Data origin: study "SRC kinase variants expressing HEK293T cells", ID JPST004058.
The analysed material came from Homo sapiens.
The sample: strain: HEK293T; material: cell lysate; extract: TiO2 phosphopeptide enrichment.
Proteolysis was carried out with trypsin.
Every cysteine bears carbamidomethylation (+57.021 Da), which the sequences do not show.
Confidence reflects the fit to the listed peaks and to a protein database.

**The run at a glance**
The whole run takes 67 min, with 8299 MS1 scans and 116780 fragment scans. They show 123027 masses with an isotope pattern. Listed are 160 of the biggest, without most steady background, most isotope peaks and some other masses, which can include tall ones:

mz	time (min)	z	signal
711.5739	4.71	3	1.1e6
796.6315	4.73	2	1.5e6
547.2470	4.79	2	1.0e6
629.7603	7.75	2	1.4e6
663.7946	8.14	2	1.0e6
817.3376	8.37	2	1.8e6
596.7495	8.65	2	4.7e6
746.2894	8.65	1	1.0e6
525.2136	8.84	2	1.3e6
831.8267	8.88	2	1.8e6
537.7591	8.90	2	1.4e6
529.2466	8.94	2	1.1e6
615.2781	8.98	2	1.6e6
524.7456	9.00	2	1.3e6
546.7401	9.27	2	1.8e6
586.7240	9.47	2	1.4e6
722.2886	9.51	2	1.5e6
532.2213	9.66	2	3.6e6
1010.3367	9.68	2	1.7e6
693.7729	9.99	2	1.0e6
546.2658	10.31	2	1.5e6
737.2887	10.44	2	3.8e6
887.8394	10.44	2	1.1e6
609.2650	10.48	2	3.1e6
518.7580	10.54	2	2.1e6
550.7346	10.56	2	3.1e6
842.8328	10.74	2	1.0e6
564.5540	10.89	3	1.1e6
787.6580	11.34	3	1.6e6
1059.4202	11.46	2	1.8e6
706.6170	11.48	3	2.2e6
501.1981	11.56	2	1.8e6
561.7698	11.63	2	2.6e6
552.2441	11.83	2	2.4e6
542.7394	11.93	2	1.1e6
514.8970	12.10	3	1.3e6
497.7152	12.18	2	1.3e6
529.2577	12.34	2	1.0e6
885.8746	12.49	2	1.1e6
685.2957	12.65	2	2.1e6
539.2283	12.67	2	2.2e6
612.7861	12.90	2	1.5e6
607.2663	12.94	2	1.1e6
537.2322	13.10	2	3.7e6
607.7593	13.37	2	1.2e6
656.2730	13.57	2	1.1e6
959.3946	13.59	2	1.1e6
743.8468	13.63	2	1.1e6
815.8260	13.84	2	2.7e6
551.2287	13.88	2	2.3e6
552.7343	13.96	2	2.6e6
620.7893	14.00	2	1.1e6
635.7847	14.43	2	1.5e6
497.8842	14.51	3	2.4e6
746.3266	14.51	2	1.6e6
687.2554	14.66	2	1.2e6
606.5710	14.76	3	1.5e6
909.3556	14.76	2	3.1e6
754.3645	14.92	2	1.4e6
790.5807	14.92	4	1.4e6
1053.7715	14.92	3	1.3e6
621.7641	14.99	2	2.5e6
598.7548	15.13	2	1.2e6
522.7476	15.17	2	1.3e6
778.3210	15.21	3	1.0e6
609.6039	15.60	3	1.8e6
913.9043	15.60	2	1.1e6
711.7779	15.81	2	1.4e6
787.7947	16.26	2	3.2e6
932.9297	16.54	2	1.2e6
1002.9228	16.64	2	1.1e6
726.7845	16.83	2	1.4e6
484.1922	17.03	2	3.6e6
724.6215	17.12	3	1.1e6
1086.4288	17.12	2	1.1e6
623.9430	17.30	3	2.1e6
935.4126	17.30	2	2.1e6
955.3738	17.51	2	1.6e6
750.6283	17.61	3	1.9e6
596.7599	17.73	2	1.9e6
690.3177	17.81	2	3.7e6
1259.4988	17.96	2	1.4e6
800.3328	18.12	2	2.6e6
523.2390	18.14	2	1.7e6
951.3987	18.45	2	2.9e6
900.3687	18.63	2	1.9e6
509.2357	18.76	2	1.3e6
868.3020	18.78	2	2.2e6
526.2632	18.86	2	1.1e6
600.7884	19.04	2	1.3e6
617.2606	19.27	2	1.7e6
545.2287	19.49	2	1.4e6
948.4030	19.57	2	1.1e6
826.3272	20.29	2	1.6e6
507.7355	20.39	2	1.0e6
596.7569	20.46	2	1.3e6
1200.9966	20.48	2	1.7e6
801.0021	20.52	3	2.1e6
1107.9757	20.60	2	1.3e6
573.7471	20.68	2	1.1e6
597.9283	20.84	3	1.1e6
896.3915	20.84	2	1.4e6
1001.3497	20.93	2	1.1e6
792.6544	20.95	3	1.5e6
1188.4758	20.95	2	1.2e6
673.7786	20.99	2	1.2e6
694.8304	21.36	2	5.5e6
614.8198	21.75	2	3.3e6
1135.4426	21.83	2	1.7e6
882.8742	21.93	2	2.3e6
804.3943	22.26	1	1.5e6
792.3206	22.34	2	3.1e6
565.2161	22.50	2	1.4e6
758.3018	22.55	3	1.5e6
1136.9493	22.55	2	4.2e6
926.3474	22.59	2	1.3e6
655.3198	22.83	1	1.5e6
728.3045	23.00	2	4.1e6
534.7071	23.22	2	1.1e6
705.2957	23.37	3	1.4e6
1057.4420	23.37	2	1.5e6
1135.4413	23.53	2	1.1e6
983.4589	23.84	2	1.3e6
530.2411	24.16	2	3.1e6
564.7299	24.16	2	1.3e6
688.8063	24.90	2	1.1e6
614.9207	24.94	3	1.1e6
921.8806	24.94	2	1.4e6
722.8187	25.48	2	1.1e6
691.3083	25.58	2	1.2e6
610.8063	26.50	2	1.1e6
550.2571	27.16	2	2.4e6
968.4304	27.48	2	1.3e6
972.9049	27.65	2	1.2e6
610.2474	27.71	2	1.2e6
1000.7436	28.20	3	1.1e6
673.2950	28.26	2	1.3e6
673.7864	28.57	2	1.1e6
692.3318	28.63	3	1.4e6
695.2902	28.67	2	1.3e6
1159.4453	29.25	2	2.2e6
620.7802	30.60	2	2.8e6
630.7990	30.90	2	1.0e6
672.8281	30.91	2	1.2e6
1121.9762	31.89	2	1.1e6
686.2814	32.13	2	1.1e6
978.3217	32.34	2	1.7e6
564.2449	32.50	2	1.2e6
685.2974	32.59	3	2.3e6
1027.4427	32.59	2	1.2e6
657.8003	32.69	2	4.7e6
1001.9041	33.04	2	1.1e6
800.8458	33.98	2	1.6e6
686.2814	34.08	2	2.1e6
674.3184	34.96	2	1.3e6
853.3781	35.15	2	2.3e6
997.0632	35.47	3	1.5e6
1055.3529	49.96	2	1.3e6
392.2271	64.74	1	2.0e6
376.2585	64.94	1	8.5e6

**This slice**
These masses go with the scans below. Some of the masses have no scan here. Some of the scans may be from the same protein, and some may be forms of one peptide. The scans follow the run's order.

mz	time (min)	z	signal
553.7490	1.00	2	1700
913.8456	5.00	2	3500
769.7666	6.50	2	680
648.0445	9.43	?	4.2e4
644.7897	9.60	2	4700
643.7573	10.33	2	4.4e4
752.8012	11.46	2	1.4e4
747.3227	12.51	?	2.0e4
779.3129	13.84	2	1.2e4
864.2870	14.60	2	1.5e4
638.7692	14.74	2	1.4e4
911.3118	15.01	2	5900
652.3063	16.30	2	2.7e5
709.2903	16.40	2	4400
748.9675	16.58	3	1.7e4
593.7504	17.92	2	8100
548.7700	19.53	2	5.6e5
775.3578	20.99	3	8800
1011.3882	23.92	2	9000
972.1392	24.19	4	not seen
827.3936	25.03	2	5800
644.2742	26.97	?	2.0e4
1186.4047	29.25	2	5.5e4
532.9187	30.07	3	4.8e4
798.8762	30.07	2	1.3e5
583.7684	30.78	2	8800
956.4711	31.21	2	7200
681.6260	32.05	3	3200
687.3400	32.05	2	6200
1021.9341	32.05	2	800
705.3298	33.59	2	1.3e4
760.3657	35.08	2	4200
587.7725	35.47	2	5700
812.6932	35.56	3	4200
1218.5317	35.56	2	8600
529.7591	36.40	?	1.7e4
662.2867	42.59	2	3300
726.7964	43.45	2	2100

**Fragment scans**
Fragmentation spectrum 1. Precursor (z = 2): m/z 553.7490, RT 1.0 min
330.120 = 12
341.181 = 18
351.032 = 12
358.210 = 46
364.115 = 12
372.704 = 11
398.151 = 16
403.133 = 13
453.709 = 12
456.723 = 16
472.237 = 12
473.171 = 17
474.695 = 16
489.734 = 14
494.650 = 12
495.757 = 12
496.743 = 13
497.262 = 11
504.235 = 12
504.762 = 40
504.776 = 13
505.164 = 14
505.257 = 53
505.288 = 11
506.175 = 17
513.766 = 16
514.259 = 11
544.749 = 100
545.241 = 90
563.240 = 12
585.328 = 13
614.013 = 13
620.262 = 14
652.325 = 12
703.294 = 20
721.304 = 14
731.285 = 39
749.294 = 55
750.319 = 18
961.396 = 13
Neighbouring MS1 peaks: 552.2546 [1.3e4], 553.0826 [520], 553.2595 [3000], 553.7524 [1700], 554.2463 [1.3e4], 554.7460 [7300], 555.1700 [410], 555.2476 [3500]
Best candidate: not identified

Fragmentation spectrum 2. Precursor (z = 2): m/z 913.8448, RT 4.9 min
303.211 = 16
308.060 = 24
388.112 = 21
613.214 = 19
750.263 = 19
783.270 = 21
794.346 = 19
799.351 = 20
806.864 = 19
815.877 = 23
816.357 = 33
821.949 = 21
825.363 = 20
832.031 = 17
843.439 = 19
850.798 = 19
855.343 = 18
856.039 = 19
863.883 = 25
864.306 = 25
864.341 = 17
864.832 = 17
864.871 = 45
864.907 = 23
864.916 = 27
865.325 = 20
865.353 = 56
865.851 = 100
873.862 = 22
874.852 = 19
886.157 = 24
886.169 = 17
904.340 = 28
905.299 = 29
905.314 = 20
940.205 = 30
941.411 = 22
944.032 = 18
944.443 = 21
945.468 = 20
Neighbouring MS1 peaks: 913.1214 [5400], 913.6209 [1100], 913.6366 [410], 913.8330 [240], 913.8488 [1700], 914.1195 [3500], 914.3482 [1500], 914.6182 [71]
Best candidate: TS[+79.9663]CSGSGERES[+79.9663]PERK
Confidence in the match: long shot
Other candidates: TSCS[+79.9663]GSGERES[+79.9663]PERK [long shot]; TSCSGS[+79.9663]GERES[+79.9663]PERK [long shot]; T[+79.9663]SCSGSGERES[+79.9663]PERK [long shot]
These differ only in where the modification sits.
Marked peaks for the leading candidate: y2 (303.211); y6 (825.363); p-H3PO4++ (864.871); b9-H3PO4 (904.340); p-NH3++ (905.314)

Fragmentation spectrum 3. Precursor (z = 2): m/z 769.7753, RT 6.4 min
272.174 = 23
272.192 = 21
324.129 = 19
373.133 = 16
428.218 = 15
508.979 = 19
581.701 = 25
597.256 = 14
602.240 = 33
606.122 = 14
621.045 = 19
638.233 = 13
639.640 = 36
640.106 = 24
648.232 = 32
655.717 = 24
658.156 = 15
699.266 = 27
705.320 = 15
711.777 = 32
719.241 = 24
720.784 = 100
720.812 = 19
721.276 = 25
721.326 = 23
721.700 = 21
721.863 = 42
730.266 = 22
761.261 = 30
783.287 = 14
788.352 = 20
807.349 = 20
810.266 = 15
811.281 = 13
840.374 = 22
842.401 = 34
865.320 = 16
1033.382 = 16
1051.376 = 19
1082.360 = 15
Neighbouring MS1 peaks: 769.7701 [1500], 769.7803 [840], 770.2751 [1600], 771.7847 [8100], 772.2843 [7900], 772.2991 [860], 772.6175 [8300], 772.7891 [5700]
Best candidate: unknown

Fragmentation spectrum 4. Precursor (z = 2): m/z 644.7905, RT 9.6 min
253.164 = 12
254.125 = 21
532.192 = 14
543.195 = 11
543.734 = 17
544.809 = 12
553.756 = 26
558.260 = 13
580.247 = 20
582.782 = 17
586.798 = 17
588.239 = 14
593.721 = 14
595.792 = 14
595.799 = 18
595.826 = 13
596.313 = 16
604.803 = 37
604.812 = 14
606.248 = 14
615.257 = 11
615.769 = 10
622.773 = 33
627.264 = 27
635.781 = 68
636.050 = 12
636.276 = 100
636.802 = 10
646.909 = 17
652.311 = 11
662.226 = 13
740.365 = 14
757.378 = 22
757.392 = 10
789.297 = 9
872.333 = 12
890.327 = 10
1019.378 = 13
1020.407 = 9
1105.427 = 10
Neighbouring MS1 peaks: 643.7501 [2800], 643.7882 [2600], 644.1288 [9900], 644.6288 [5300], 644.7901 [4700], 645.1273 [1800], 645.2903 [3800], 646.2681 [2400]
Best candidate: LRETQEY[+79.9663]NR
Confidence in the match: near certain
Marked peaks: b2-NH3 (253.164); y3 (532.192); y8++ (588.239); p-H3PO4++ (595.799); p-H2O++ (635.781); p-NH3++ (636.276); b6-NH3 (740.365); b6 (757.378); y5 (789.297); y6-H2O (872.333); y6 (890.327); y7 (1019.378)

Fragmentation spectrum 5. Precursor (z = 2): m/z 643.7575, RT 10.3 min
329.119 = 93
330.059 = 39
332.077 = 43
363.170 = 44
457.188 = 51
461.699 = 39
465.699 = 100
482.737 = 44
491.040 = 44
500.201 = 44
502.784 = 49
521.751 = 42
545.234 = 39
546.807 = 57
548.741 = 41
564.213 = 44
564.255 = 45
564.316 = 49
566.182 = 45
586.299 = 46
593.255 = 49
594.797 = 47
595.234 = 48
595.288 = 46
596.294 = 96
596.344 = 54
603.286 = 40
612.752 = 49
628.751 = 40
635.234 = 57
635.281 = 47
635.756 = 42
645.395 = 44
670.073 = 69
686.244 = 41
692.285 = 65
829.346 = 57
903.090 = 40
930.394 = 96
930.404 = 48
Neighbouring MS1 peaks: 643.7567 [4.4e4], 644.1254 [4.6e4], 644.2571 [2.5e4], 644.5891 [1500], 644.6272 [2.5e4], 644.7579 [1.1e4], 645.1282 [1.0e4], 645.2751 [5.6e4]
Best candidate: Y[+79.9663]ITHESDDAR
Confidence in the match: very likely
Marked peaks: y8-NH3++ (457.188); y8++ (465.699); y5-H2O (545.234); b4 (595.234); y6 (692.285); y7 (829.346); y8 (930.394)

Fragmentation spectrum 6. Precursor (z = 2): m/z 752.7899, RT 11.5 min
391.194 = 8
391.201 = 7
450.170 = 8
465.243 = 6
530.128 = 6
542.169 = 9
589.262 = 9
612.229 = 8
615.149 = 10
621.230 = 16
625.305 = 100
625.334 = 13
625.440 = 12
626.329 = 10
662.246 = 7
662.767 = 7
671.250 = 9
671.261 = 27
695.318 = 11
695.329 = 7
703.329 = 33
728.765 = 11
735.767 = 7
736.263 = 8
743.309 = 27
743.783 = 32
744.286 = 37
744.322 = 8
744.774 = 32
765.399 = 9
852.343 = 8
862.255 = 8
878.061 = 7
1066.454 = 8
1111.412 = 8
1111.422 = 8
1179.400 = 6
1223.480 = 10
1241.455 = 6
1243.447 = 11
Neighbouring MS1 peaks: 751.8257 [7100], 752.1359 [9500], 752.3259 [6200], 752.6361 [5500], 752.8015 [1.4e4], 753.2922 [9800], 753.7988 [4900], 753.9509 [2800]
Best candidate: YTEY[+79.9663]NEPHESR
Confidence in the match: near certain
Marked peaks: y3 (391.194); y9-NH3++ (612.229); y5 (625.305); y10++ (671.261); p-H2O++ (743.783); p-NH3++ (744.286); y8 (1111.422)

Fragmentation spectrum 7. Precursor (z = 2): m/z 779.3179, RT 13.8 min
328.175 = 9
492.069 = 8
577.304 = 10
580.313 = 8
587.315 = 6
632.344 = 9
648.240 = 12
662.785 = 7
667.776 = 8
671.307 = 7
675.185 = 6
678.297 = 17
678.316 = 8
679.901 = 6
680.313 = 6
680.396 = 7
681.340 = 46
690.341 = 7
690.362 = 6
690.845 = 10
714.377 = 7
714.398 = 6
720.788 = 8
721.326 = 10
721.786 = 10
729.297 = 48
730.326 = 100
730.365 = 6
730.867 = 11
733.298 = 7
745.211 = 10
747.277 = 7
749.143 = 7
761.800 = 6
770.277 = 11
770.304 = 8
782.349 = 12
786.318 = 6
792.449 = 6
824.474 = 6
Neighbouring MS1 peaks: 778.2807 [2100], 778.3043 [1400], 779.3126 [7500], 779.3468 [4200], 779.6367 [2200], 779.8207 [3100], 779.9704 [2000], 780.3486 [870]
Best candidate: S[+79.9663]RVSVS[+79.9663]PGRTS[+79.9663]GK
Confidence in the match: long shot
Other candidates: S[+79.9663]RVSVS[+79.9663]PGRT[+79.9663]SGK [long shot]
These differ only in where the modification sits.
Marked peaks for the leading candidate: y6-H3PO4 (587.315); b6-H3PO4 (678.297); p-H3PO4++ (730.326); p-H2O++ (770.304); y7 (782.349)

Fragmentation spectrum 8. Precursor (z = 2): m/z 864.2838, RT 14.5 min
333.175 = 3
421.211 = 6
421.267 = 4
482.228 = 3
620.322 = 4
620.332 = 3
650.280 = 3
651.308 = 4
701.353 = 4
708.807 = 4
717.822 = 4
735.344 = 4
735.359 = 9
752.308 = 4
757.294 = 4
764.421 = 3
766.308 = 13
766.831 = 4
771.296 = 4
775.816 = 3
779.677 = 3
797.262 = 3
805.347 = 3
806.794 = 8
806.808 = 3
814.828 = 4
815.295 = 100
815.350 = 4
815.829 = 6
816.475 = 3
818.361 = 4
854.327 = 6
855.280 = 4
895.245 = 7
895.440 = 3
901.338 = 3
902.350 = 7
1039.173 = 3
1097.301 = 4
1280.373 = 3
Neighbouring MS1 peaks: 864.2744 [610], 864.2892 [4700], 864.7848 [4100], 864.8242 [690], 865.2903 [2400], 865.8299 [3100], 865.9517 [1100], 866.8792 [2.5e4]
Best candidate: RY[+79.9663]SGS[+79.9663]DS[+79.9663]DSISEGK
Confidence in the match: long shot
Other candidates: RY[+79.9663]S[+79.9663]GSDS[+79.9663]DSISEGK [long shot]; RYS[+79.9663]GS[+79.9663]DS[+79.9663]DSISEGK [long shot]
These differ only in where the modification sits.
Marked peaks for the leading candidate: y3 (333.175); y6 (620.322); y7 (735.359); p-H3PO4++ (815.295); p-H2O++ (855.280); b7-H3PO4 (895.245); y8 (902.350); b9-H3PO4 (1097.301)

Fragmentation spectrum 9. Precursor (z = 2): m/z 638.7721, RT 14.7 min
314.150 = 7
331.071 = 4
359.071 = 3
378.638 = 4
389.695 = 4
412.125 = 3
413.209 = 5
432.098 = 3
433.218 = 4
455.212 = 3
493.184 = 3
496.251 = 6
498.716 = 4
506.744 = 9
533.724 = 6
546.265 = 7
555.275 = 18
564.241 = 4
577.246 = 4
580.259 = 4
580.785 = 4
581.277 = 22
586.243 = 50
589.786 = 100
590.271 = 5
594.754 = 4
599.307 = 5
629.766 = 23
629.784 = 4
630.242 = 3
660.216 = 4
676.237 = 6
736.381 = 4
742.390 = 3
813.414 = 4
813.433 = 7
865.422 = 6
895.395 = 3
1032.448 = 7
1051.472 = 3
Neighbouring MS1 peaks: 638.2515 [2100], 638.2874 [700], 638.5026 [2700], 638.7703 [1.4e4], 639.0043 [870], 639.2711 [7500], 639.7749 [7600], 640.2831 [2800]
Best candidate: S[+79.9663]PFEHSVEHK
Confidence in the match: near certain
Marked peaks: b3-H3PO4 (314.150); b3 (412.125); y3 (413.209); y7++ (433.218); y8++ (506.744); y9-H2O++ (546.265); y9++ (555.275); b5-H3PO4 (580.259); p-H3PO4++ (589.786); y5 (599.307); p-H2O++ (629.766); b5-H2O (660.216); y6 (736.381); y7 (865.422); b8-H3PO4 (895.395); b9-H3PO4 (1032.448)

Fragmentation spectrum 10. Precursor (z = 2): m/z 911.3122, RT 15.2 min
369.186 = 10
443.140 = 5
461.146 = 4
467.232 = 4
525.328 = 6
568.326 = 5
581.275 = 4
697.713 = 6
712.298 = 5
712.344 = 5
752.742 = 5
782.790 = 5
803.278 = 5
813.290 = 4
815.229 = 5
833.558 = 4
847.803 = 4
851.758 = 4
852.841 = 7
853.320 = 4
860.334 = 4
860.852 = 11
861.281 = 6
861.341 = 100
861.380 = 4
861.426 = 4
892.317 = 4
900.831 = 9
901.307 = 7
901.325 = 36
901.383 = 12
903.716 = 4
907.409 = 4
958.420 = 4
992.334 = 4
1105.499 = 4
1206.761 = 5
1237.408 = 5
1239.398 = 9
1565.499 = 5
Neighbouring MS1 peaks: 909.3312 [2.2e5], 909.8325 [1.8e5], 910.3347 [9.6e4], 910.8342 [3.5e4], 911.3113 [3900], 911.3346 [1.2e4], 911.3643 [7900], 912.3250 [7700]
Best candidate: GDQCCY[+79.9663]SHS[+79.9663]PPTPR
Confidence in the match: toss-up
Marked peaks: b4-H2O (443.140); b4 (461.146); y11-NH3++ (752.742); y8 (958.420)

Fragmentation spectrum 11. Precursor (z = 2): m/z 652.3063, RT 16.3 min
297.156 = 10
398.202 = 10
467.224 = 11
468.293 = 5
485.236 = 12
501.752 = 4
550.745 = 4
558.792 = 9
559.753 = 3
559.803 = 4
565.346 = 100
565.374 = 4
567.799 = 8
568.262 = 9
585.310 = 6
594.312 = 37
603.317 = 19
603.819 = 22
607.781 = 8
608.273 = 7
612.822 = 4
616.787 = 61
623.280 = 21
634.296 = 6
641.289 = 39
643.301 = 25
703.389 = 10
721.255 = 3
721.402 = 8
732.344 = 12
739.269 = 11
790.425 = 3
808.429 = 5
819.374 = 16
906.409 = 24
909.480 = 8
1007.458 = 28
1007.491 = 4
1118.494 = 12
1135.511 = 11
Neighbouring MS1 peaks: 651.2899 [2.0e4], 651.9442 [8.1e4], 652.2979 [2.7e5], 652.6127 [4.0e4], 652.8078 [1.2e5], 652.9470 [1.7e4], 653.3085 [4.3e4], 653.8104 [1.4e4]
Best candidate: APQTSSS[+79.9663]PPPVR
Confidence in the match: near certain
Marked peaks: b3 (297.156); b4 (398.202); b5-H2O (467.224); y4 (468.293); b5 (485.236); y10-NH3++ (559.753); y5 (565.346); y11-H3PO4++ (567.799); y10++ (568.262); p-H3PO4++ (603.317); p-H3PO4++ 13C (603.819); y11-H2O++ (607.781); y11-NH3++ (608.273); y11++ (616.787); b7-H3PO4 (641.289); p-H2O++ (643.301); b7-H2O (721.255); y7-H3PO4 (721.402); y6 (732.344); b7 (739.269); y8-H3PO4 (808.429); y7 (819.374); y8 (906.409); y9-H3PO4 (909.480); y9 (1007.458); y10-NH3 (1118.494); y10 (1135.511)

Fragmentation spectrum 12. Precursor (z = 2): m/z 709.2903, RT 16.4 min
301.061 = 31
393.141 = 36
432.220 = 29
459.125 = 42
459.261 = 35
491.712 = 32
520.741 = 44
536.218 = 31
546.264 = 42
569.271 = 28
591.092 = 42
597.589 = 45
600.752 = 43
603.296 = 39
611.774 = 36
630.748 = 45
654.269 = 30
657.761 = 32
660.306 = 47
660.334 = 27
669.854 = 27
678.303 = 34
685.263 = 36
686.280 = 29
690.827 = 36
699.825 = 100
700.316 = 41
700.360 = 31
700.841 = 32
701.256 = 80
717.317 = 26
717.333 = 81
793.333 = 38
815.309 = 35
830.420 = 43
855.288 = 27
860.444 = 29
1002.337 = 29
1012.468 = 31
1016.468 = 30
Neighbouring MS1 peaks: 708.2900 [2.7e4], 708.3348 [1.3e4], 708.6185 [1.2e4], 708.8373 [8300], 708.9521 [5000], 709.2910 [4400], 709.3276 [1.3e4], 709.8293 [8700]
Best candidate: TGY[+79.9663]GELNGNAGER
Confidence in the match: likely
Other candidates: T[+79.9663]GYGELNGNAGER [long shot]
These differ only in where the modification sits.
Marked peaks for the leading candidate: y4 (432.220); b4 (459.125); y5 (546.264); y6 (603.296); p-H3PO4++ (660.306); b6 (701.256); y7 (717.333); b7 (815.309); y8 (830.420); b8-NH3 (855.288); y10 (1016.468)

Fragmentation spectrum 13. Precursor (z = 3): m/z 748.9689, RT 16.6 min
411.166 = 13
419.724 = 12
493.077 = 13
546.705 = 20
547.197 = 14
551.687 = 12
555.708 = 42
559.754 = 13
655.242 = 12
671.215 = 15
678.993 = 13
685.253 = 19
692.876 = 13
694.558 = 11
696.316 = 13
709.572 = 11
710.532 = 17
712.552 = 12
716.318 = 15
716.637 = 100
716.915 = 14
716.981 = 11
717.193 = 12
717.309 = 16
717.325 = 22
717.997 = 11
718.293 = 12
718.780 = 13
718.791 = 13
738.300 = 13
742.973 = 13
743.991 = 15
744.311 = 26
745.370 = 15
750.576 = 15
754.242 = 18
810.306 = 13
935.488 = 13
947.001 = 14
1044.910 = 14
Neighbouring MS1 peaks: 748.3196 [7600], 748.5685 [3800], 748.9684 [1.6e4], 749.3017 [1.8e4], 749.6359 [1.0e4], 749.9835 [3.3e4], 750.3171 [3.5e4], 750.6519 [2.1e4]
Best candidate: unknown

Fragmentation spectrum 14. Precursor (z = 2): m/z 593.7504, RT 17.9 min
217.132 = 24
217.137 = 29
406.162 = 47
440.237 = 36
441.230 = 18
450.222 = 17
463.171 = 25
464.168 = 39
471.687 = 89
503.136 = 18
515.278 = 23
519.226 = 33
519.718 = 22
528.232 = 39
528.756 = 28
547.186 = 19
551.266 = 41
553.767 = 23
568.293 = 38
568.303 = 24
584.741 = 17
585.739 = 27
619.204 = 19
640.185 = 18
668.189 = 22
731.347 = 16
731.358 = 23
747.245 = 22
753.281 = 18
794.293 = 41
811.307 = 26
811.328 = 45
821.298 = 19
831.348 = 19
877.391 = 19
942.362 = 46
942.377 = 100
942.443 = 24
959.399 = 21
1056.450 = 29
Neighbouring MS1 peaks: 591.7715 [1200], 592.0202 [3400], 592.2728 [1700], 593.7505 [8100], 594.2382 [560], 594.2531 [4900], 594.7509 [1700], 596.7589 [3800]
Best candidate: MLMY[+79.9663]QHQR
Confidence in the match: near certain
Marked peaks: a2 (217.137); y5++ (406.162); y3 (440.237); y6-NH3++ (463.171); y6++ (471.687); int MY[+79.9663]Q (503.136); y7-NH3++ (519.718); y7++ (528.232); y4-NH3 (551.266); y4 (568.293); p-H2O++ (584.741); b4 (619.204); y5-NH3 (794.293); y5 (811.328); y6 (942.362)

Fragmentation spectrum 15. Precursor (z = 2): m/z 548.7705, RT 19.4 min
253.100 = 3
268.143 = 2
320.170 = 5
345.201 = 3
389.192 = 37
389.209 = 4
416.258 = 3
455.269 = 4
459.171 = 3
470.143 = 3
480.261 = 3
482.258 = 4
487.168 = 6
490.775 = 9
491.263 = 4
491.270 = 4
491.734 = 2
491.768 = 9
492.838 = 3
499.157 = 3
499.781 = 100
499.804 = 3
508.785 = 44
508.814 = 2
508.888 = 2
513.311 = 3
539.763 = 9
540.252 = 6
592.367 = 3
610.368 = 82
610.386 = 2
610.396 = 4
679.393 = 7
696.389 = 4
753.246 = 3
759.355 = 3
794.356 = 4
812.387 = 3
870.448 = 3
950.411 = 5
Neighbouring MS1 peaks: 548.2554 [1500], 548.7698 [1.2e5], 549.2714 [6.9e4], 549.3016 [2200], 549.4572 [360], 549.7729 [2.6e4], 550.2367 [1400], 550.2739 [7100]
Best candidate: RYS[+79.9663]PPIQR
Confidence in the match: near certain
Marked peaks: b2 (320.170); y3 (416.258); a3 (459.171); b3-NH3 (470.143); b3 (487.168); p-H3PO4++ (499.781); y4 (513.311); p-H2O++ (539.763); p-NH3++ (540.252); y5 (610.368); y6-H3PO4 (679.393); b6-H3PO4 (696.389); y6-H2O (759.355); b6 (794.356)

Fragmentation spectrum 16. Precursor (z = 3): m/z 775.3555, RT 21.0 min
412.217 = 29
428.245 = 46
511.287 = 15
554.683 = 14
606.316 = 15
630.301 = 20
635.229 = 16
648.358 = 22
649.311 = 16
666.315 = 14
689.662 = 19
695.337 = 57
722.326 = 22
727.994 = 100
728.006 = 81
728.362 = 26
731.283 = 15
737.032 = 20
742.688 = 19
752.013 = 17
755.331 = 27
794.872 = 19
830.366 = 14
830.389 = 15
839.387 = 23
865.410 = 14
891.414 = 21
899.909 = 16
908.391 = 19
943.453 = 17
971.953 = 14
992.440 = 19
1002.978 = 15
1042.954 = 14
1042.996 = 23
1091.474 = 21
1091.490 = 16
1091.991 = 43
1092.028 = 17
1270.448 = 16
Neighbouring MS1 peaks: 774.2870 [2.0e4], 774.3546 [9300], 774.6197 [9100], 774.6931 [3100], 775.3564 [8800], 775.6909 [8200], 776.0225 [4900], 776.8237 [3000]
Best candidate: AAPTAVHPVRDY[+79.9663]AAQTS[+79.9663]PSPK
Confidence in the match: likely
Marked peaks: b5 (412.217); y4 (428.245); b6 (511.287); b7 (648.358); y19+++ (727.994); p-H3PO4+++ (742.688); b16++ (865.410); b17-H3PO4++ (899.909); y17-H3PO4++ (943.453); y17++ (992.440); y18++ (1042.954); y19++ (1091.490)

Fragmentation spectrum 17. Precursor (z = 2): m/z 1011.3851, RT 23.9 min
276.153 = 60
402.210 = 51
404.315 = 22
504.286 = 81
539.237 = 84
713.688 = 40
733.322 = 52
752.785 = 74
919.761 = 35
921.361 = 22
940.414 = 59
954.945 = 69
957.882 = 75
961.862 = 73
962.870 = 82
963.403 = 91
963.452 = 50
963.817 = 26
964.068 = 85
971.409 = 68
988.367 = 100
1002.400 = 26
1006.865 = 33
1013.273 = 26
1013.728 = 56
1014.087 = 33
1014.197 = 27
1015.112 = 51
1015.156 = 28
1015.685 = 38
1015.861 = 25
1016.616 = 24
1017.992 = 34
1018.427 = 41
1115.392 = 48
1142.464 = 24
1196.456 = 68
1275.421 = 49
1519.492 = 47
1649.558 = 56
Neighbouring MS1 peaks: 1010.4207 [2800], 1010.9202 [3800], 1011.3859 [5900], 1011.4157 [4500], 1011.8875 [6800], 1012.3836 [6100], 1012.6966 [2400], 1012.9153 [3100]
Best candidate: [-17.0265]-QY[+79.9663]SDRLECCENEVEK
Confidence in the match: likely
Other candidates: [-17.0265]-QYS[+79.9663]DRLECCENEVEK [long shot]
These differ only in where the modification sits.
Marked peaks for the leading candidate: y2 (276.153); y11++ (733.322); b8 (1115.392); y9 (1196.456); b9 (1275.421)

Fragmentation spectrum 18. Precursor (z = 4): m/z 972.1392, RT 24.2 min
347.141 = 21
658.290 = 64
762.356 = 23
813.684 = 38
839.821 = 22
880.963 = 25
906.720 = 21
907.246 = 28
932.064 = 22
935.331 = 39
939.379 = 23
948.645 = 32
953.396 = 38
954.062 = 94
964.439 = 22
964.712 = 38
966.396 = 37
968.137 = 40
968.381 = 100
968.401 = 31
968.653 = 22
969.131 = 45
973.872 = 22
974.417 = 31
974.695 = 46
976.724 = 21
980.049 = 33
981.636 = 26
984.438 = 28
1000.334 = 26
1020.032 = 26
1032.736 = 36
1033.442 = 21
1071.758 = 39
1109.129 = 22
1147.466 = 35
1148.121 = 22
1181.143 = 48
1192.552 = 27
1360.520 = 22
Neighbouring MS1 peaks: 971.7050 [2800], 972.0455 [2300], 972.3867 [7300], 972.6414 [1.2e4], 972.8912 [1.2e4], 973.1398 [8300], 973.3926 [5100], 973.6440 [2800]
Best candidate: no reliable match

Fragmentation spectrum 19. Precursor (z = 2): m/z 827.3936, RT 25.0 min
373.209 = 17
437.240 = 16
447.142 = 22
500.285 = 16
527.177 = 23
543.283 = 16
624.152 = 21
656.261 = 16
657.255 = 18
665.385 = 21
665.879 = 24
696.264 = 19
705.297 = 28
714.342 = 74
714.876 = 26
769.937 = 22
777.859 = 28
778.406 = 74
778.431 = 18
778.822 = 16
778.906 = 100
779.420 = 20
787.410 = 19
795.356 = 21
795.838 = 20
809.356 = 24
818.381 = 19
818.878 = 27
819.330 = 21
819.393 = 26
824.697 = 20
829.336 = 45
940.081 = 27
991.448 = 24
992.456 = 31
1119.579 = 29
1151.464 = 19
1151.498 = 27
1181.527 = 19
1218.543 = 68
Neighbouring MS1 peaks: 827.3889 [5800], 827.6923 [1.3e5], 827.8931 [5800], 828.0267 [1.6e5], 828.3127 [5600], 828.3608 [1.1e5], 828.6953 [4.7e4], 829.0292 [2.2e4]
Best candidate: PEPIPEPKEPS[+79.9663]PEK
Confidence in the match: toss-up
Marked peaks: y3 (373.209); b4 (437.240); y12++ (714.342); p-H3PO4++ (778.406); p-H3PO4++ 13C (778.906); p-H2O++ (818.381); p-NH3++ (818.878); y8 (991.448); y10-H3PO4 (1119.579)

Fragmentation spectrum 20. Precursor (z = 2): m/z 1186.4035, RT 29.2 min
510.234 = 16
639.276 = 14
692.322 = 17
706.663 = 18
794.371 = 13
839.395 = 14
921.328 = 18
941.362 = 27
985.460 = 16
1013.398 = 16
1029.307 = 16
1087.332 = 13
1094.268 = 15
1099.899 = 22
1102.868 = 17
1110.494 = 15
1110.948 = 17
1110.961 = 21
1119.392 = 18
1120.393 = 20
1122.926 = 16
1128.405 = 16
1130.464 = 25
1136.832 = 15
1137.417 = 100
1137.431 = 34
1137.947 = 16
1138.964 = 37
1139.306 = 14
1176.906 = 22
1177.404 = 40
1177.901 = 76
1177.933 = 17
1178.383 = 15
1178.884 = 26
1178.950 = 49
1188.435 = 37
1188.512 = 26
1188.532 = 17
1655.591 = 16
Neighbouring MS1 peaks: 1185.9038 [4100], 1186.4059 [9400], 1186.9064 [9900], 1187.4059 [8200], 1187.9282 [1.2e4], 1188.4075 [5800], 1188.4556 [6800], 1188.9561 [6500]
Best candidate: CGPGFYGDQEM[+15.9949]GECES[+79.9663]CHR
Confidence in the match: toss-up
Other candidates: CGPGFY[+79.9663]GDQEM[+15.9949]GECESCHR [long shot]
These differ only in where the modification sits.
Marked peaks for the leading candidate: p-H3PO4++ (1137.417); p-H2O++ (1177.404); p-NH3++ (1177.901)

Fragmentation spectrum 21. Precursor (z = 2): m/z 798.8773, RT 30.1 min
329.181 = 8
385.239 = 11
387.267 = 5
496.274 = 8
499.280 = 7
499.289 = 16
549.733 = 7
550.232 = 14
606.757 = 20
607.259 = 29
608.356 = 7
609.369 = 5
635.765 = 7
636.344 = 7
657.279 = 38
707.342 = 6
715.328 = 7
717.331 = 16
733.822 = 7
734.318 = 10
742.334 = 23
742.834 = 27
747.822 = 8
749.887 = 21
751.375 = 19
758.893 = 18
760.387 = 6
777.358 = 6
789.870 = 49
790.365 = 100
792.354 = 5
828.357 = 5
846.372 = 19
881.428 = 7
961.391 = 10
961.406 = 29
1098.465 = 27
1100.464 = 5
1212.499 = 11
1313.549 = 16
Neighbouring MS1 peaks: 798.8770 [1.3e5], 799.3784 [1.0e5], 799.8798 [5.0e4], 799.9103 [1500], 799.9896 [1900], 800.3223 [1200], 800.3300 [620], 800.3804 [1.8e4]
Best candidate: IGITNHDEY[+79.9663]SLVR
Confidence in the match: near certain
Marked peaks: int ITN (329.181); b4 (385.239); y3 (387.267); b5 (499.289); y8++ (549.733); y9++ (606.757); y9++ 13C (607.259); b6 (636.344); y10++ (657.279); y5 (717.331); y12-NH3++ (733.822); y12-NH3++ 13C (734.318); y12++ (742.334); y12++ 13C (742.834); p-H3PO4++ (749.887); b7 (751.375); p-H2O++ (789.870); p-NH3++ (790.365); y6-H2O (828.357); y6 (846.372); y7 (961.406); y8 (1098.465); y9 (1212.499); y10 (1313.549)

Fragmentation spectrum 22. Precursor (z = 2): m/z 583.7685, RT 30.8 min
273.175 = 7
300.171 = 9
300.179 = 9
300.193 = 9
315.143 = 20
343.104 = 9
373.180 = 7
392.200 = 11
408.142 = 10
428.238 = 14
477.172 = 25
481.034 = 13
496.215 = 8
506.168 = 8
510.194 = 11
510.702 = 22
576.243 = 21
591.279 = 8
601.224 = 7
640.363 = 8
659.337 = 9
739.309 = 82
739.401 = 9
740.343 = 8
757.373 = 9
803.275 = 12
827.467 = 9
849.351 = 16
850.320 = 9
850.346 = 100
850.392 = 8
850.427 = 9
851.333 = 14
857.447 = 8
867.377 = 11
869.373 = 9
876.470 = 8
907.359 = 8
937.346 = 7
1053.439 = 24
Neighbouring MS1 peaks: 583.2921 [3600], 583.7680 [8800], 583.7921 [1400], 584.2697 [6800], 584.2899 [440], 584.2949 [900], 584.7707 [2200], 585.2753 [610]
Best candidate: IWQYVY[+79.9663]SK
Confidence in the match: near certain
Marked peaks: b2 (300.171); int WQ (315.143); int VY[+79.9663] (343.104); y3 (477.172); int YVY[+79.9663] (506.168); y4 (576.243); y5 (739.309); y6-H2O (849.351); y6-NH3 (850.346); y6 (867.377); y7 (1053.439)

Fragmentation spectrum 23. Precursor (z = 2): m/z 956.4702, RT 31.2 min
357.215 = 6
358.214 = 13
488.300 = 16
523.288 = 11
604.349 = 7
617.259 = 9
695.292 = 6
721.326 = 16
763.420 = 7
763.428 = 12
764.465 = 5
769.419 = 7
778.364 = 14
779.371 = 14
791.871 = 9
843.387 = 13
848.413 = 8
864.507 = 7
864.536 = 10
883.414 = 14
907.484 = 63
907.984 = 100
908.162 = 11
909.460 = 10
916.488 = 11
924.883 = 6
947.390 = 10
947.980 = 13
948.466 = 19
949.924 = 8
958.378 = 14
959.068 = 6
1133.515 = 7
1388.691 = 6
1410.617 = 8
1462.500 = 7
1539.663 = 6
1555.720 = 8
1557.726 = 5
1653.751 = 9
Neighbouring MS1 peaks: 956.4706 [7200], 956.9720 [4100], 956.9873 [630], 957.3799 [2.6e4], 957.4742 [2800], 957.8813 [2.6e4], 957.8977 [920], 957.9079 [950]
Best candidate: VKEPS[+79.9663]VQEATSTSDILK
Confidence in the match: toss-up
Other candidates: VKEPSVQEAT[+79.9663]STSDILK [long shot]; VKEPSVQEATSTS[+79.9663]DILK [long shot]; VKEPSVQEATS[+79.9663]TSDILK [long shot]
These differ only in where the modification sits.
Marked peaks for the leading candidate: b3 (357.215); y4 (488.300); b5-H3PO4 (523.288); y13-NH3++ (721.326); y7 (763.420); y14++ (778.364); b16++ (883.414); p-H3PO4++ (907.484); p-H3PO4++ 13C (907.984); b14 (1539.663); y14 (1555.720)

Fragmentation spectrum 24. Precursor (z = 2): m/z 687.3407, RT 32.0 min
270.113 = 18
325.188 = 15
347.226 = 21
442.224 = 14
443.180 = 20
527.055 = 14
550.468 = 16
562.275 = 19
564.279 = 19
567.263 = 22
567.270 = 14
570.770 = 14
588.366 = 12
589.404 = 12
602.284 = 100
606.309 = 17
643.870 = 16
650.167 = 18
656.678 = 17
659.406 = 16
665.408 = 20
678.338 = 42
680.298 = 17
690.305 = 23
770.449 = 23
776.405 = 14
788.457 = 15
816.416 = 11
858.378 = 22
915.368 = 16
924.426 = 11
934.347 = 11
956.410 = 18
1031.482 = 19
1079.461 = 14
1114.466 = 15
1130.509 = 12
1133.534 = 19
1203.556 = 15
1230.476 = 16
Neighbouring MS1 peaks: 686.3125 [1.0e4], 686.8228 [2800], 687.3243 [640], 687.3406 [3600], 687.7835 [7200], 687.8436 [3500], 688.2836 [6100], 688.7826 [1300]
Best candidate: VAATY[+79.9663]EAGALSLK
Confidence in the match: very likely
Marked peaks: b4-H2O (325.188); y3 (347.226); y6 (588.366); y11++ (602.284); y7 (659.406); p-H2O++ (678.338); y8-H2O (770.449); y8 (788.457); y9 (1031.482); b11 (1114.466); y11 (1203.556)

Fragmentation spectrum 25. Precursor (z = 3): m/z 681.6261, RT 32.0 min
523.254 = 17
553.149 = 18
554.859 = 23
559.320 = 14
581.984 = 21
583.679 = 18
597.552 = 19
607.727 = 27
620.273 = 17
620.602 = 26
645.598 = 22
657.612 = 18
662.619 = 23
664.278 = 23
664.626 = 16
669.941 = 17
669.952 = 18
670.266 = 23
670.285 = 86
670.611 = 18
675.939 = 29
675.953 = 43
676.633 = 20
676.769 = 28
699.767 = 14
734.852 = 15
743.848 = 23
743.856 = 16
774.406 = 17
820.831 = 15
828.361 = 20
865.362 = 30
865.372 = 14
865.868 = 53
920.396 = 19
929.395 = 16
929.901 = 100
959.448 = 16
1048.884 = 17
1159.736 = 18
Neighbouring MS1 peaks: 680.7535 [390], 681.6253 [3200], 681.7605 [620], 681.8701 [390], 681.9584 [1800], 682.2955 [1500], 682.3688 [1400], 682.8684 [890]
Best candidate: GQQY[+79.9663]ESMDHIQAELSAR
Confidence in the match: very likely
Marked peaks: y16+++ (662.619); p-NH3+++ (675.953); y13-H2O++ (734.852); y13++ (743.848); y7 (774.406); y14++ (865.362); y14++ 13C (865.868); y15-H2O++ (920.396); y15++ (929.395)

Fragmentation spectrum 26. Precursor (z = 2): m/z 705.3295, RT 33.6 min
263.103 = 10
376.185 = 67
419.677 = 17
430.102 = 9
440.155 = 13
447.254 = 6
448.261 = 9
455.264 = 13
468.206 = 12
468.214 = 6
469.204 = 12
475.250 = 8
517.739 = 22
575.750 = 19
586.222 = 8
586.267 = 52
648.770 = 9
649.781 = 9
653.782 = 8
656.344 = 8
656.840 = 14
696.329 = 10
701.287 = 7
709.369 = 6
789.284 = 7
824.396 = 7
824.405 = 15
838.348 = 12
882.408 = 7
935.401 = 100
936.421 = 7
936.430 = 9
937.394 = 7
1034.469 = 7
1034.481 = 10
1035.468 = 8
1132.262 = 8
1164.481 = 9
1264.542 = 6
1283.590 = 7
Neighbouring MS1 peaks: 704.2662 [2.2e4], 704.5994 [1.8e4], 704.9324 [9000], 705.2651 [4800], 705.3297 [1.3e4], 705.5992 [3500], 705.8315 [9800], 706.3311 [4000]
Best candidate: LFDVPHDPY[+79.9663]VK
Confidence in the match: near certain
Marked peaks: int FD (263.103); b3 (376.185); y6++ (419.677); int PY[+79.9663]V (440.155); y7++ (468.206); b4 (475.250); y8++ (517.739); y4 (586.267); p-H3PO4++ (656.344); p-H2O++ (696.329); y5 (701.287); b6 (709.369); b7 (824.396); y6 (838.348); y7 (935.401); y8 (1034.469); y8 13C (1035.468); b9 (1164.481)

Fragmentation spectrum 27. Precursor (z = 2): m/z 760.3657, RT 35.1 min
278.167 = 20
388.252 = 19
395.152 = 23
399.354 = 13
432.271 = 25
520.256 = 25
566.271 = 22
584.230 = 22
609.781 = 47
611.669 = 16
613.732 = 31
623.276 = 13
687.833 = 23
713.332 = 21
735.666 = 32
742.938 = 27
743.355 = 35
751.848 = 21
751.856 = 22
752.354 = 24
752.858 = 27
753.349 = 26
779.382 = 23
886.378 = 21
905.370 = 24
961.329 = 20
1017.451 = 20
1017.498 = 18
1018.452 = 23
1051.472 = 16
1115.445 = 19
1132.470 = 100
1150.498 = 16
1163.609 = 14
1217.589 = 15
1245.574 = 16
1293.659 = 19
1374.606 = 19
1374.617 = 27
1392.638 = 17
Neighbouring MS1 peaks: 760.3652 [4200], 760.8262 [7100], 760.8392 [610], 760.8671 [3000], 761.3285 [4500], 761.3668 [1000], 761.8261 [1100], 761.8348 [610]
Best candidate: IY[+79.9663]IDRFEDLQK
Confidence in the match: near certain
Marked peaks: y3 (388.252); b9++ (623.276); p-NH3++ (751.848); p-NH3++ 13C (752.354); p-NH3++ 13C2 (752.858); y6 (779.382); b7 (1017.451); b7 13C (1018.452); b8-NH3 (1115.445); b8 (1132.470); y9 (1163.609); b9 (1245.574)

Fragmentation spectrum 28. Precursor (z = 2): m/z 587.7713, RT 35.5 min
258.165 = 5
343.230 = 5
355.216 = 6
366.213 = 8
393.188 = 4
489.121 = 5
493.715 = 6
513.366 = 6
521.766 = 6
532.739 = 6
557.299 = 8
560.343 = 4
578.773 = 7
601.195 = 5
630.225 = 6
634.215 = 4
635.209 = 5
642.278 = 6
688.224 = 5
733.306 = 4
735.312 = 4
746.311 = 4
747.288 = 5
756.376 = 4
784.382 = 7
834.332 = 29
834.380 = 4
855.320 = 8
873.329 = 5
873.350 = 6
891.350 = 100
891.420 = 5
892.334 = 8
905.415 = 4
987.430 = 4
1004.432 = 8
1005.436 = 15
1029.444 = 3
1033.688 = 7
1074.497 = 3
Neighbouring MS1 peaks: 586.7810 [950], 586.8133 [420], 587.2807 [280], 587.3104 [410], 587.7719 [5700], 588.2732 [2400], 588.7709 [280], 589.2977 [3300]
Best candidate: GLLGSIY[+79.9663]EDK
Confidence in the match: near certain
Marked peaks: y8-H2O++ (493.715); p-H2O++ (578.773); int IY[+79.9663]ED (601.195); y4 (634.215); y5 (747.288); y6 (834.332); y7-H2O (873.329); y7 (891.350); y8 (1004.432)

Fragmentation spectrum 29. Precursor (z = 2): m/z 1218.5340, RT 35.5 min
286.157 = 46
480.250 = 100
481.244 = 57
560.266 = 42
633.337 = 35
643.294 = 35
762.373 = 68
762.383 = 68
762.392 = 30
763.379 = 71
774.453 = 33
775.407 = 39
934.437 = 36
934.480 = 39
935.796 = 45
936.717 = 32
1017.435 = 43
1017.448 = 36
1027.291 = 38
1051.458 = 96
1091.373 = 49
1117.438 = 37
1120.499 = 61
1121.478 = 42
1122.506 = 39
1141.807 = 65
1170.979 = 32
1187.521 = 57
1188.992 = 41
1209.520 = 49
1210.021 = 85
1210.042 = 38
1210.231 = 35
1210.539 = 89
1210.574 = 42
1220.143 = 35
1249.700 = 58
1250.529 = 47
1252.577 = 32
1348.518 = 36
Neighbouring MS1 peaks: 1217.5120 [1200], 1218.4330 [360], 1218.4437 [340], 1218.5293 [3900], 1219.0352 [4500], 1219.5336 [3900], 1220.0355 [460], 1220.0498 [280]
Best candidate: GATGATTTIY[+79.9663]AVEADGDPNAGFEK
Confidence in the match: very likely
Marked peaks: y4 (480.250); b7 (560.266); y7 (762.383); y9 (934.437); b10 (1017.435); y11 (1120.499); b12 (1187.521); p-H2O++ (1209.520); p-NH3++ (1210.021)

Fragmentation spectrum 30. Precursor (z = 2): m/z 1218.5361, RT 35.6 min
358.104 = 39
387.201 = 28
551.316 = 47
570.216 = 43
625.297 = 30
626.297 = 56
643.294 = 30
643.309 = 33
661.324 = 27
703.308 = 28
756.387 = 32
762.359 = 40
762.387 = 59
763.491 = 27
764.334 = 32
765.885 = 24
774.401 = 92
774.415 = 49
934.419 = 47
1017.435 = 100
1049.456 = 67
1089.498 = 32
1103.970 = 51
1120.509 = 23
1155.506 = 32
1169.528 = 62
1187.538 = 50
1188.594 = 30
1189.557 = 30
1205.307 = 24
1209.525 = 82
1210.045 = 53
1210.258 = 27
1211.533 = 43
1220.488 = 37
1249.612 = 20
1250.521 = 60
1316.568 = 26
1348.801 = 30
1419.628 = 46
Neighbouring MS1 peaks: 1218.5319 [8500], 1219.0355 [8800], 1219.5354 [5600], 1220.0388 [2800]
The same precursor as scan 29 and at about the same time. Shared peaks include that scan's b10, b12, y7, y9 and y11.
Best candidate: GATGATTTIY[+79.9663]AVEADGDPNAGFEK
Confidence in the match: very likely
Marked peaks: b8-H2O (643.309); b8 (661.324); b9-H2O (756.387); y7 (762.387); b9 (774.401); y9 (934.419); b10 (1017.435); y10 (1049.456); y21++ (1103.970); y11 (1120.509); p-H3PO4++ (1169.528); b12 (1187.538); p-H2O++ (1209.525); b13 (1316.568); y14 (1419.628)

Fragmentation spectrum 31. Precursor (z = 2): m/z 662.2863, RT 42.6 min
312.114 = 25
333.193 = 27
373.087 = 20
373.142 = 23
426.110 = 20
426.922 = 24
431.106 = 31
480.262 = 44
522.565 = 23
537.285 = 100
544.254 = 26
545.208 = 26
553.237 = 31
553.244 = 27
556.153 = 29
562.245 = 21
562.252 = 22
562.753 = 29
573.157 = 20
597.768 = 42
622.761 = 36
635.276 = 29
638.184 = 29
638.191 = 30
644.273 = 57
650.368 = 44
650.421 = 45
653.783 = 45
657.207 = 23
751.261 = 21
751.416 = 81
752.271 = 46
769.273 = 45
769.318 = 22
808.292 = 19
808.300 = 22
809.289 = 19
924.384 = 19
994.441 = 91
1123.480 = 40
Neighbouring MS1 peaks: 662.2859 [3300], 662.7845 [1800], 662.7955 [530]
Best candidate: EAEY[+79.9663]TLGFWK
Confidence in the match: near certain
Marked peaks: b3-H2O (312.114); y2 (333.193); y3 (480.262); y4 (537.285); y8-H2O++ (553.244); y8++ (562.245); b4 (573.157); y9++ (597.768); y5 (650.368); p-NH3++ (653.783); y6 (751.416); b6-H2O (769.273); y7 (994.441); y8 (1123.480)

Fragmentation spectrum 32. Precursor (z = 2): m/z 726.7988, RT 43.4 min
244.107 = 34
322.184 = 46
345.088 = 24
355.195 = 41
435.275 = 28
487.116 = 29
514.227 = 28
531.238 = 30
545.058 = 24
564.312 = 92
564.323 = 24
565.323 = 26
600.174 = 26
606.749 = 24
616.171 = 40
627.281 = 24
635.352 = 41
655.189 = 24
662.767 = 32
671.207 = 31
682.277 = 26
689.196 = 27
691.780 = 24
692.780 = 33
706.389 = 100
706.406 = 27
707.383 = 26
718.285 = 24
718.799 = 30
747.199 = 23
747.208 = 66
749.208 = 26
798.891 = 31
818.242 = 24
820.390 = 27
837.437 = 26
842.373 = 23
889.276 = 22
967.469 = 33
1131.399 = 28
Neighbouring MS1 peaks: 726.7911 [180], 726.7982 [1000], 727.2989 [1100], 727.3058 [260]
Best candidate: AGDY[+79.9663]EMAAELFR
Confidence in the match: near certain
Marked peaks: y2 (322.184); y3 (435.275); b4 (487.116); y4 (564.312); b5 (616.171); y5 (635.352); y10++ (662.767); y11-H2O++ (682.277); y6 (706.389); p-NH3++ (718.285); b6 (747.208); b7 (818.242); y7-NH3 (820.390); y7 (837.437); b8 (889.276); b10 (1131.399)

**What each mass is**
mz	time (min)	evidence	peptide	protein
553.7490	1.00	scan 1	no label	-
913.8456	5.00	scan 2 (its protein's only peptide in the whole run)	TS[+79.9663]CSGSGERES[+79.9663]PERK (only a guess)	ANKZF1, if the peptide is right (rests on one peptide)
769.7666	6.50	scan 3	no label	-
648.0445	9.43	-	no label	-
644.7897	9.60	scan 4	LRETQEY[+79.9663]NR	CEP250
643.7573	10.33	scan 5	Y[+79.9663]ITHESDDAR	PRKD2 (or a close relative)
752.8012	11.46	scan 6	YTEY[+79.9663]NEPHESR	MEF2A (or a close relative)
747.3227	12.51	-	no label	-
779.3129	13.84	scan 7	S[+79.9663]RVSVS[+79.9663]PGRTS[+79.9663]GK (only a guess)	SRRM1, if the peptide is right
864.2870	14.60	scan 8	RY[+79.9663]SGS[+79.9663]DS[+79.9663]DSISEGK (only a guess)	CHD1, if the peptide is right
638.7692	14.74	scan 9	S[+79.9663]PFEHSVEHK	CHD1
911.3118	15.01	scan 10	GDQCCY[+79.9663]SHS[+79.9663]PPTPR (only a guess)	TRMT1, if the peptide is right
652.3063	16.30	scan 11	APQTSSS[+79.9663]PPPVR	SRRM1
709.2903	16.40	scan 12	TGY[+79.9663]GELNGNAGER (site uncertain)	NUFIP2
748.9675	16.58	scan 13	no label	-
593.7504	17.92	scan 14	MLMY[+79.9663]QHQR	TRMT1
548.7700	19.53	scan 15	RYS[+79.9663]PPIQR	SRRM1
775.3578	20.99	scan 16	AAPTAVHPVRDY[+79.9663]AAQTS[+79.9663]PSPK (uncertain)	ATP5F1B, if the peptide is right
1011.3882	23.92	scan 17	[-17.0265]-QY[+79.9663]SDRLECCENEVEK (site uncertain)	NUB1
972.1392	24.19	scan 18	no label	-
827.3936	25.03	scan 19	PEPIPEPKEPS[+79.9663]PEK (uncertain)	SRRM1, if the peptide is right
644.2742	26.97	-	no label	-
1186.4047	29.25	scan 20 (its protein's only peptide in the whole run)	CGPGFYGDQEM[+15.9949]GECES[+79.9663]CHR (uncertain)	PCSK5, if the peptide is right (rests on one peptide)
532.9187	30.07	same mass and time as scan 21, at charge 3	IGITNHDEY[+79.9663]SLVR	TLN1
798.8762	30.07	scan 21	IGITNHDEY[+79.9663]SLVR	TLN1
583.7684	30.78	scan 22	IWQYVY[+79.9663]SK	ACTR1A (or a close relative)
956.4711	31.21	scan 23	VKEPS[+79.9663]VQEATSTSDILK (site uncertain)	SRRM1
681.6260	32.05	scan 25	GQQY[+79.9663]ESMDHIQAELSAR	METTL13
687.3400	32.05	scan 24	VAATY[+79.9663]EAGALSLK	ALS2
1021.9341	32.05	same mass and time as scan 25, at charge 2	GQQY[+79.9663]ESMDHIQAELSAR	METTL13
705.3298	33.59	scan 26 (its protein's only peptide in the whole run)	LFDVPHDPY[+79.9663]VK	CENPK (rests on one peptide)
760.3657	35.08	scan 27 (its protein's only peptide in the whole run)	IY[+79.9663]IDRFEDLQK	ARL14EP (rests on one peptide)
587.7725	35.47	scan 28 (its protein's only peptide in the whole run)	GLLGSIY[+79.9663]EDK	CEP164 (rests on one peptide)
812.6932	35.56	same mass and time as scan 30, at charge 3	GATGATTTIY[+79.9663]AVEADGDPNAGFEK	CHD1
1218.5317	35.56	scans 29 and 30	GATGATTTIY[+79.9663]AVEADGDPNAGFEK	CHD1
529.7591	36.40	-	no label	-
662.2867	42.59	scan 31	EAEY[+79.9663]TLGFWK	ALS2
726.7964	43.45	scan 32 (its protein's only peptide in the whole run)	AGDY[+79.9663]EMAAELFR	LONRF2 (rests on one peptide)

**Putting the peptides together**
- Scans 9, 29 and 30: 2 peptides of Chromodomain-helicase-DNA-binding protein 1 (CHD1, O14646). These scans cover residues 286-309 and 1689-1698 of its 1710 residues. Scan 8 may belong here too.
- Scans 11, 15 and 23: 3 peptides of Serine/arginine repetitive matrix protein 1 (SRRM1, Q8IYB3). These scans cover residues 230-246, 595-602 and 690-701 of its 904 residues. Scans 7 and 19 may belong here too.
- Scans 24 and 31: 2 peptides of Alsin (ALS2, Q96Q42). These scans cover residues 407-419 and 888-897 of its 1657 residues.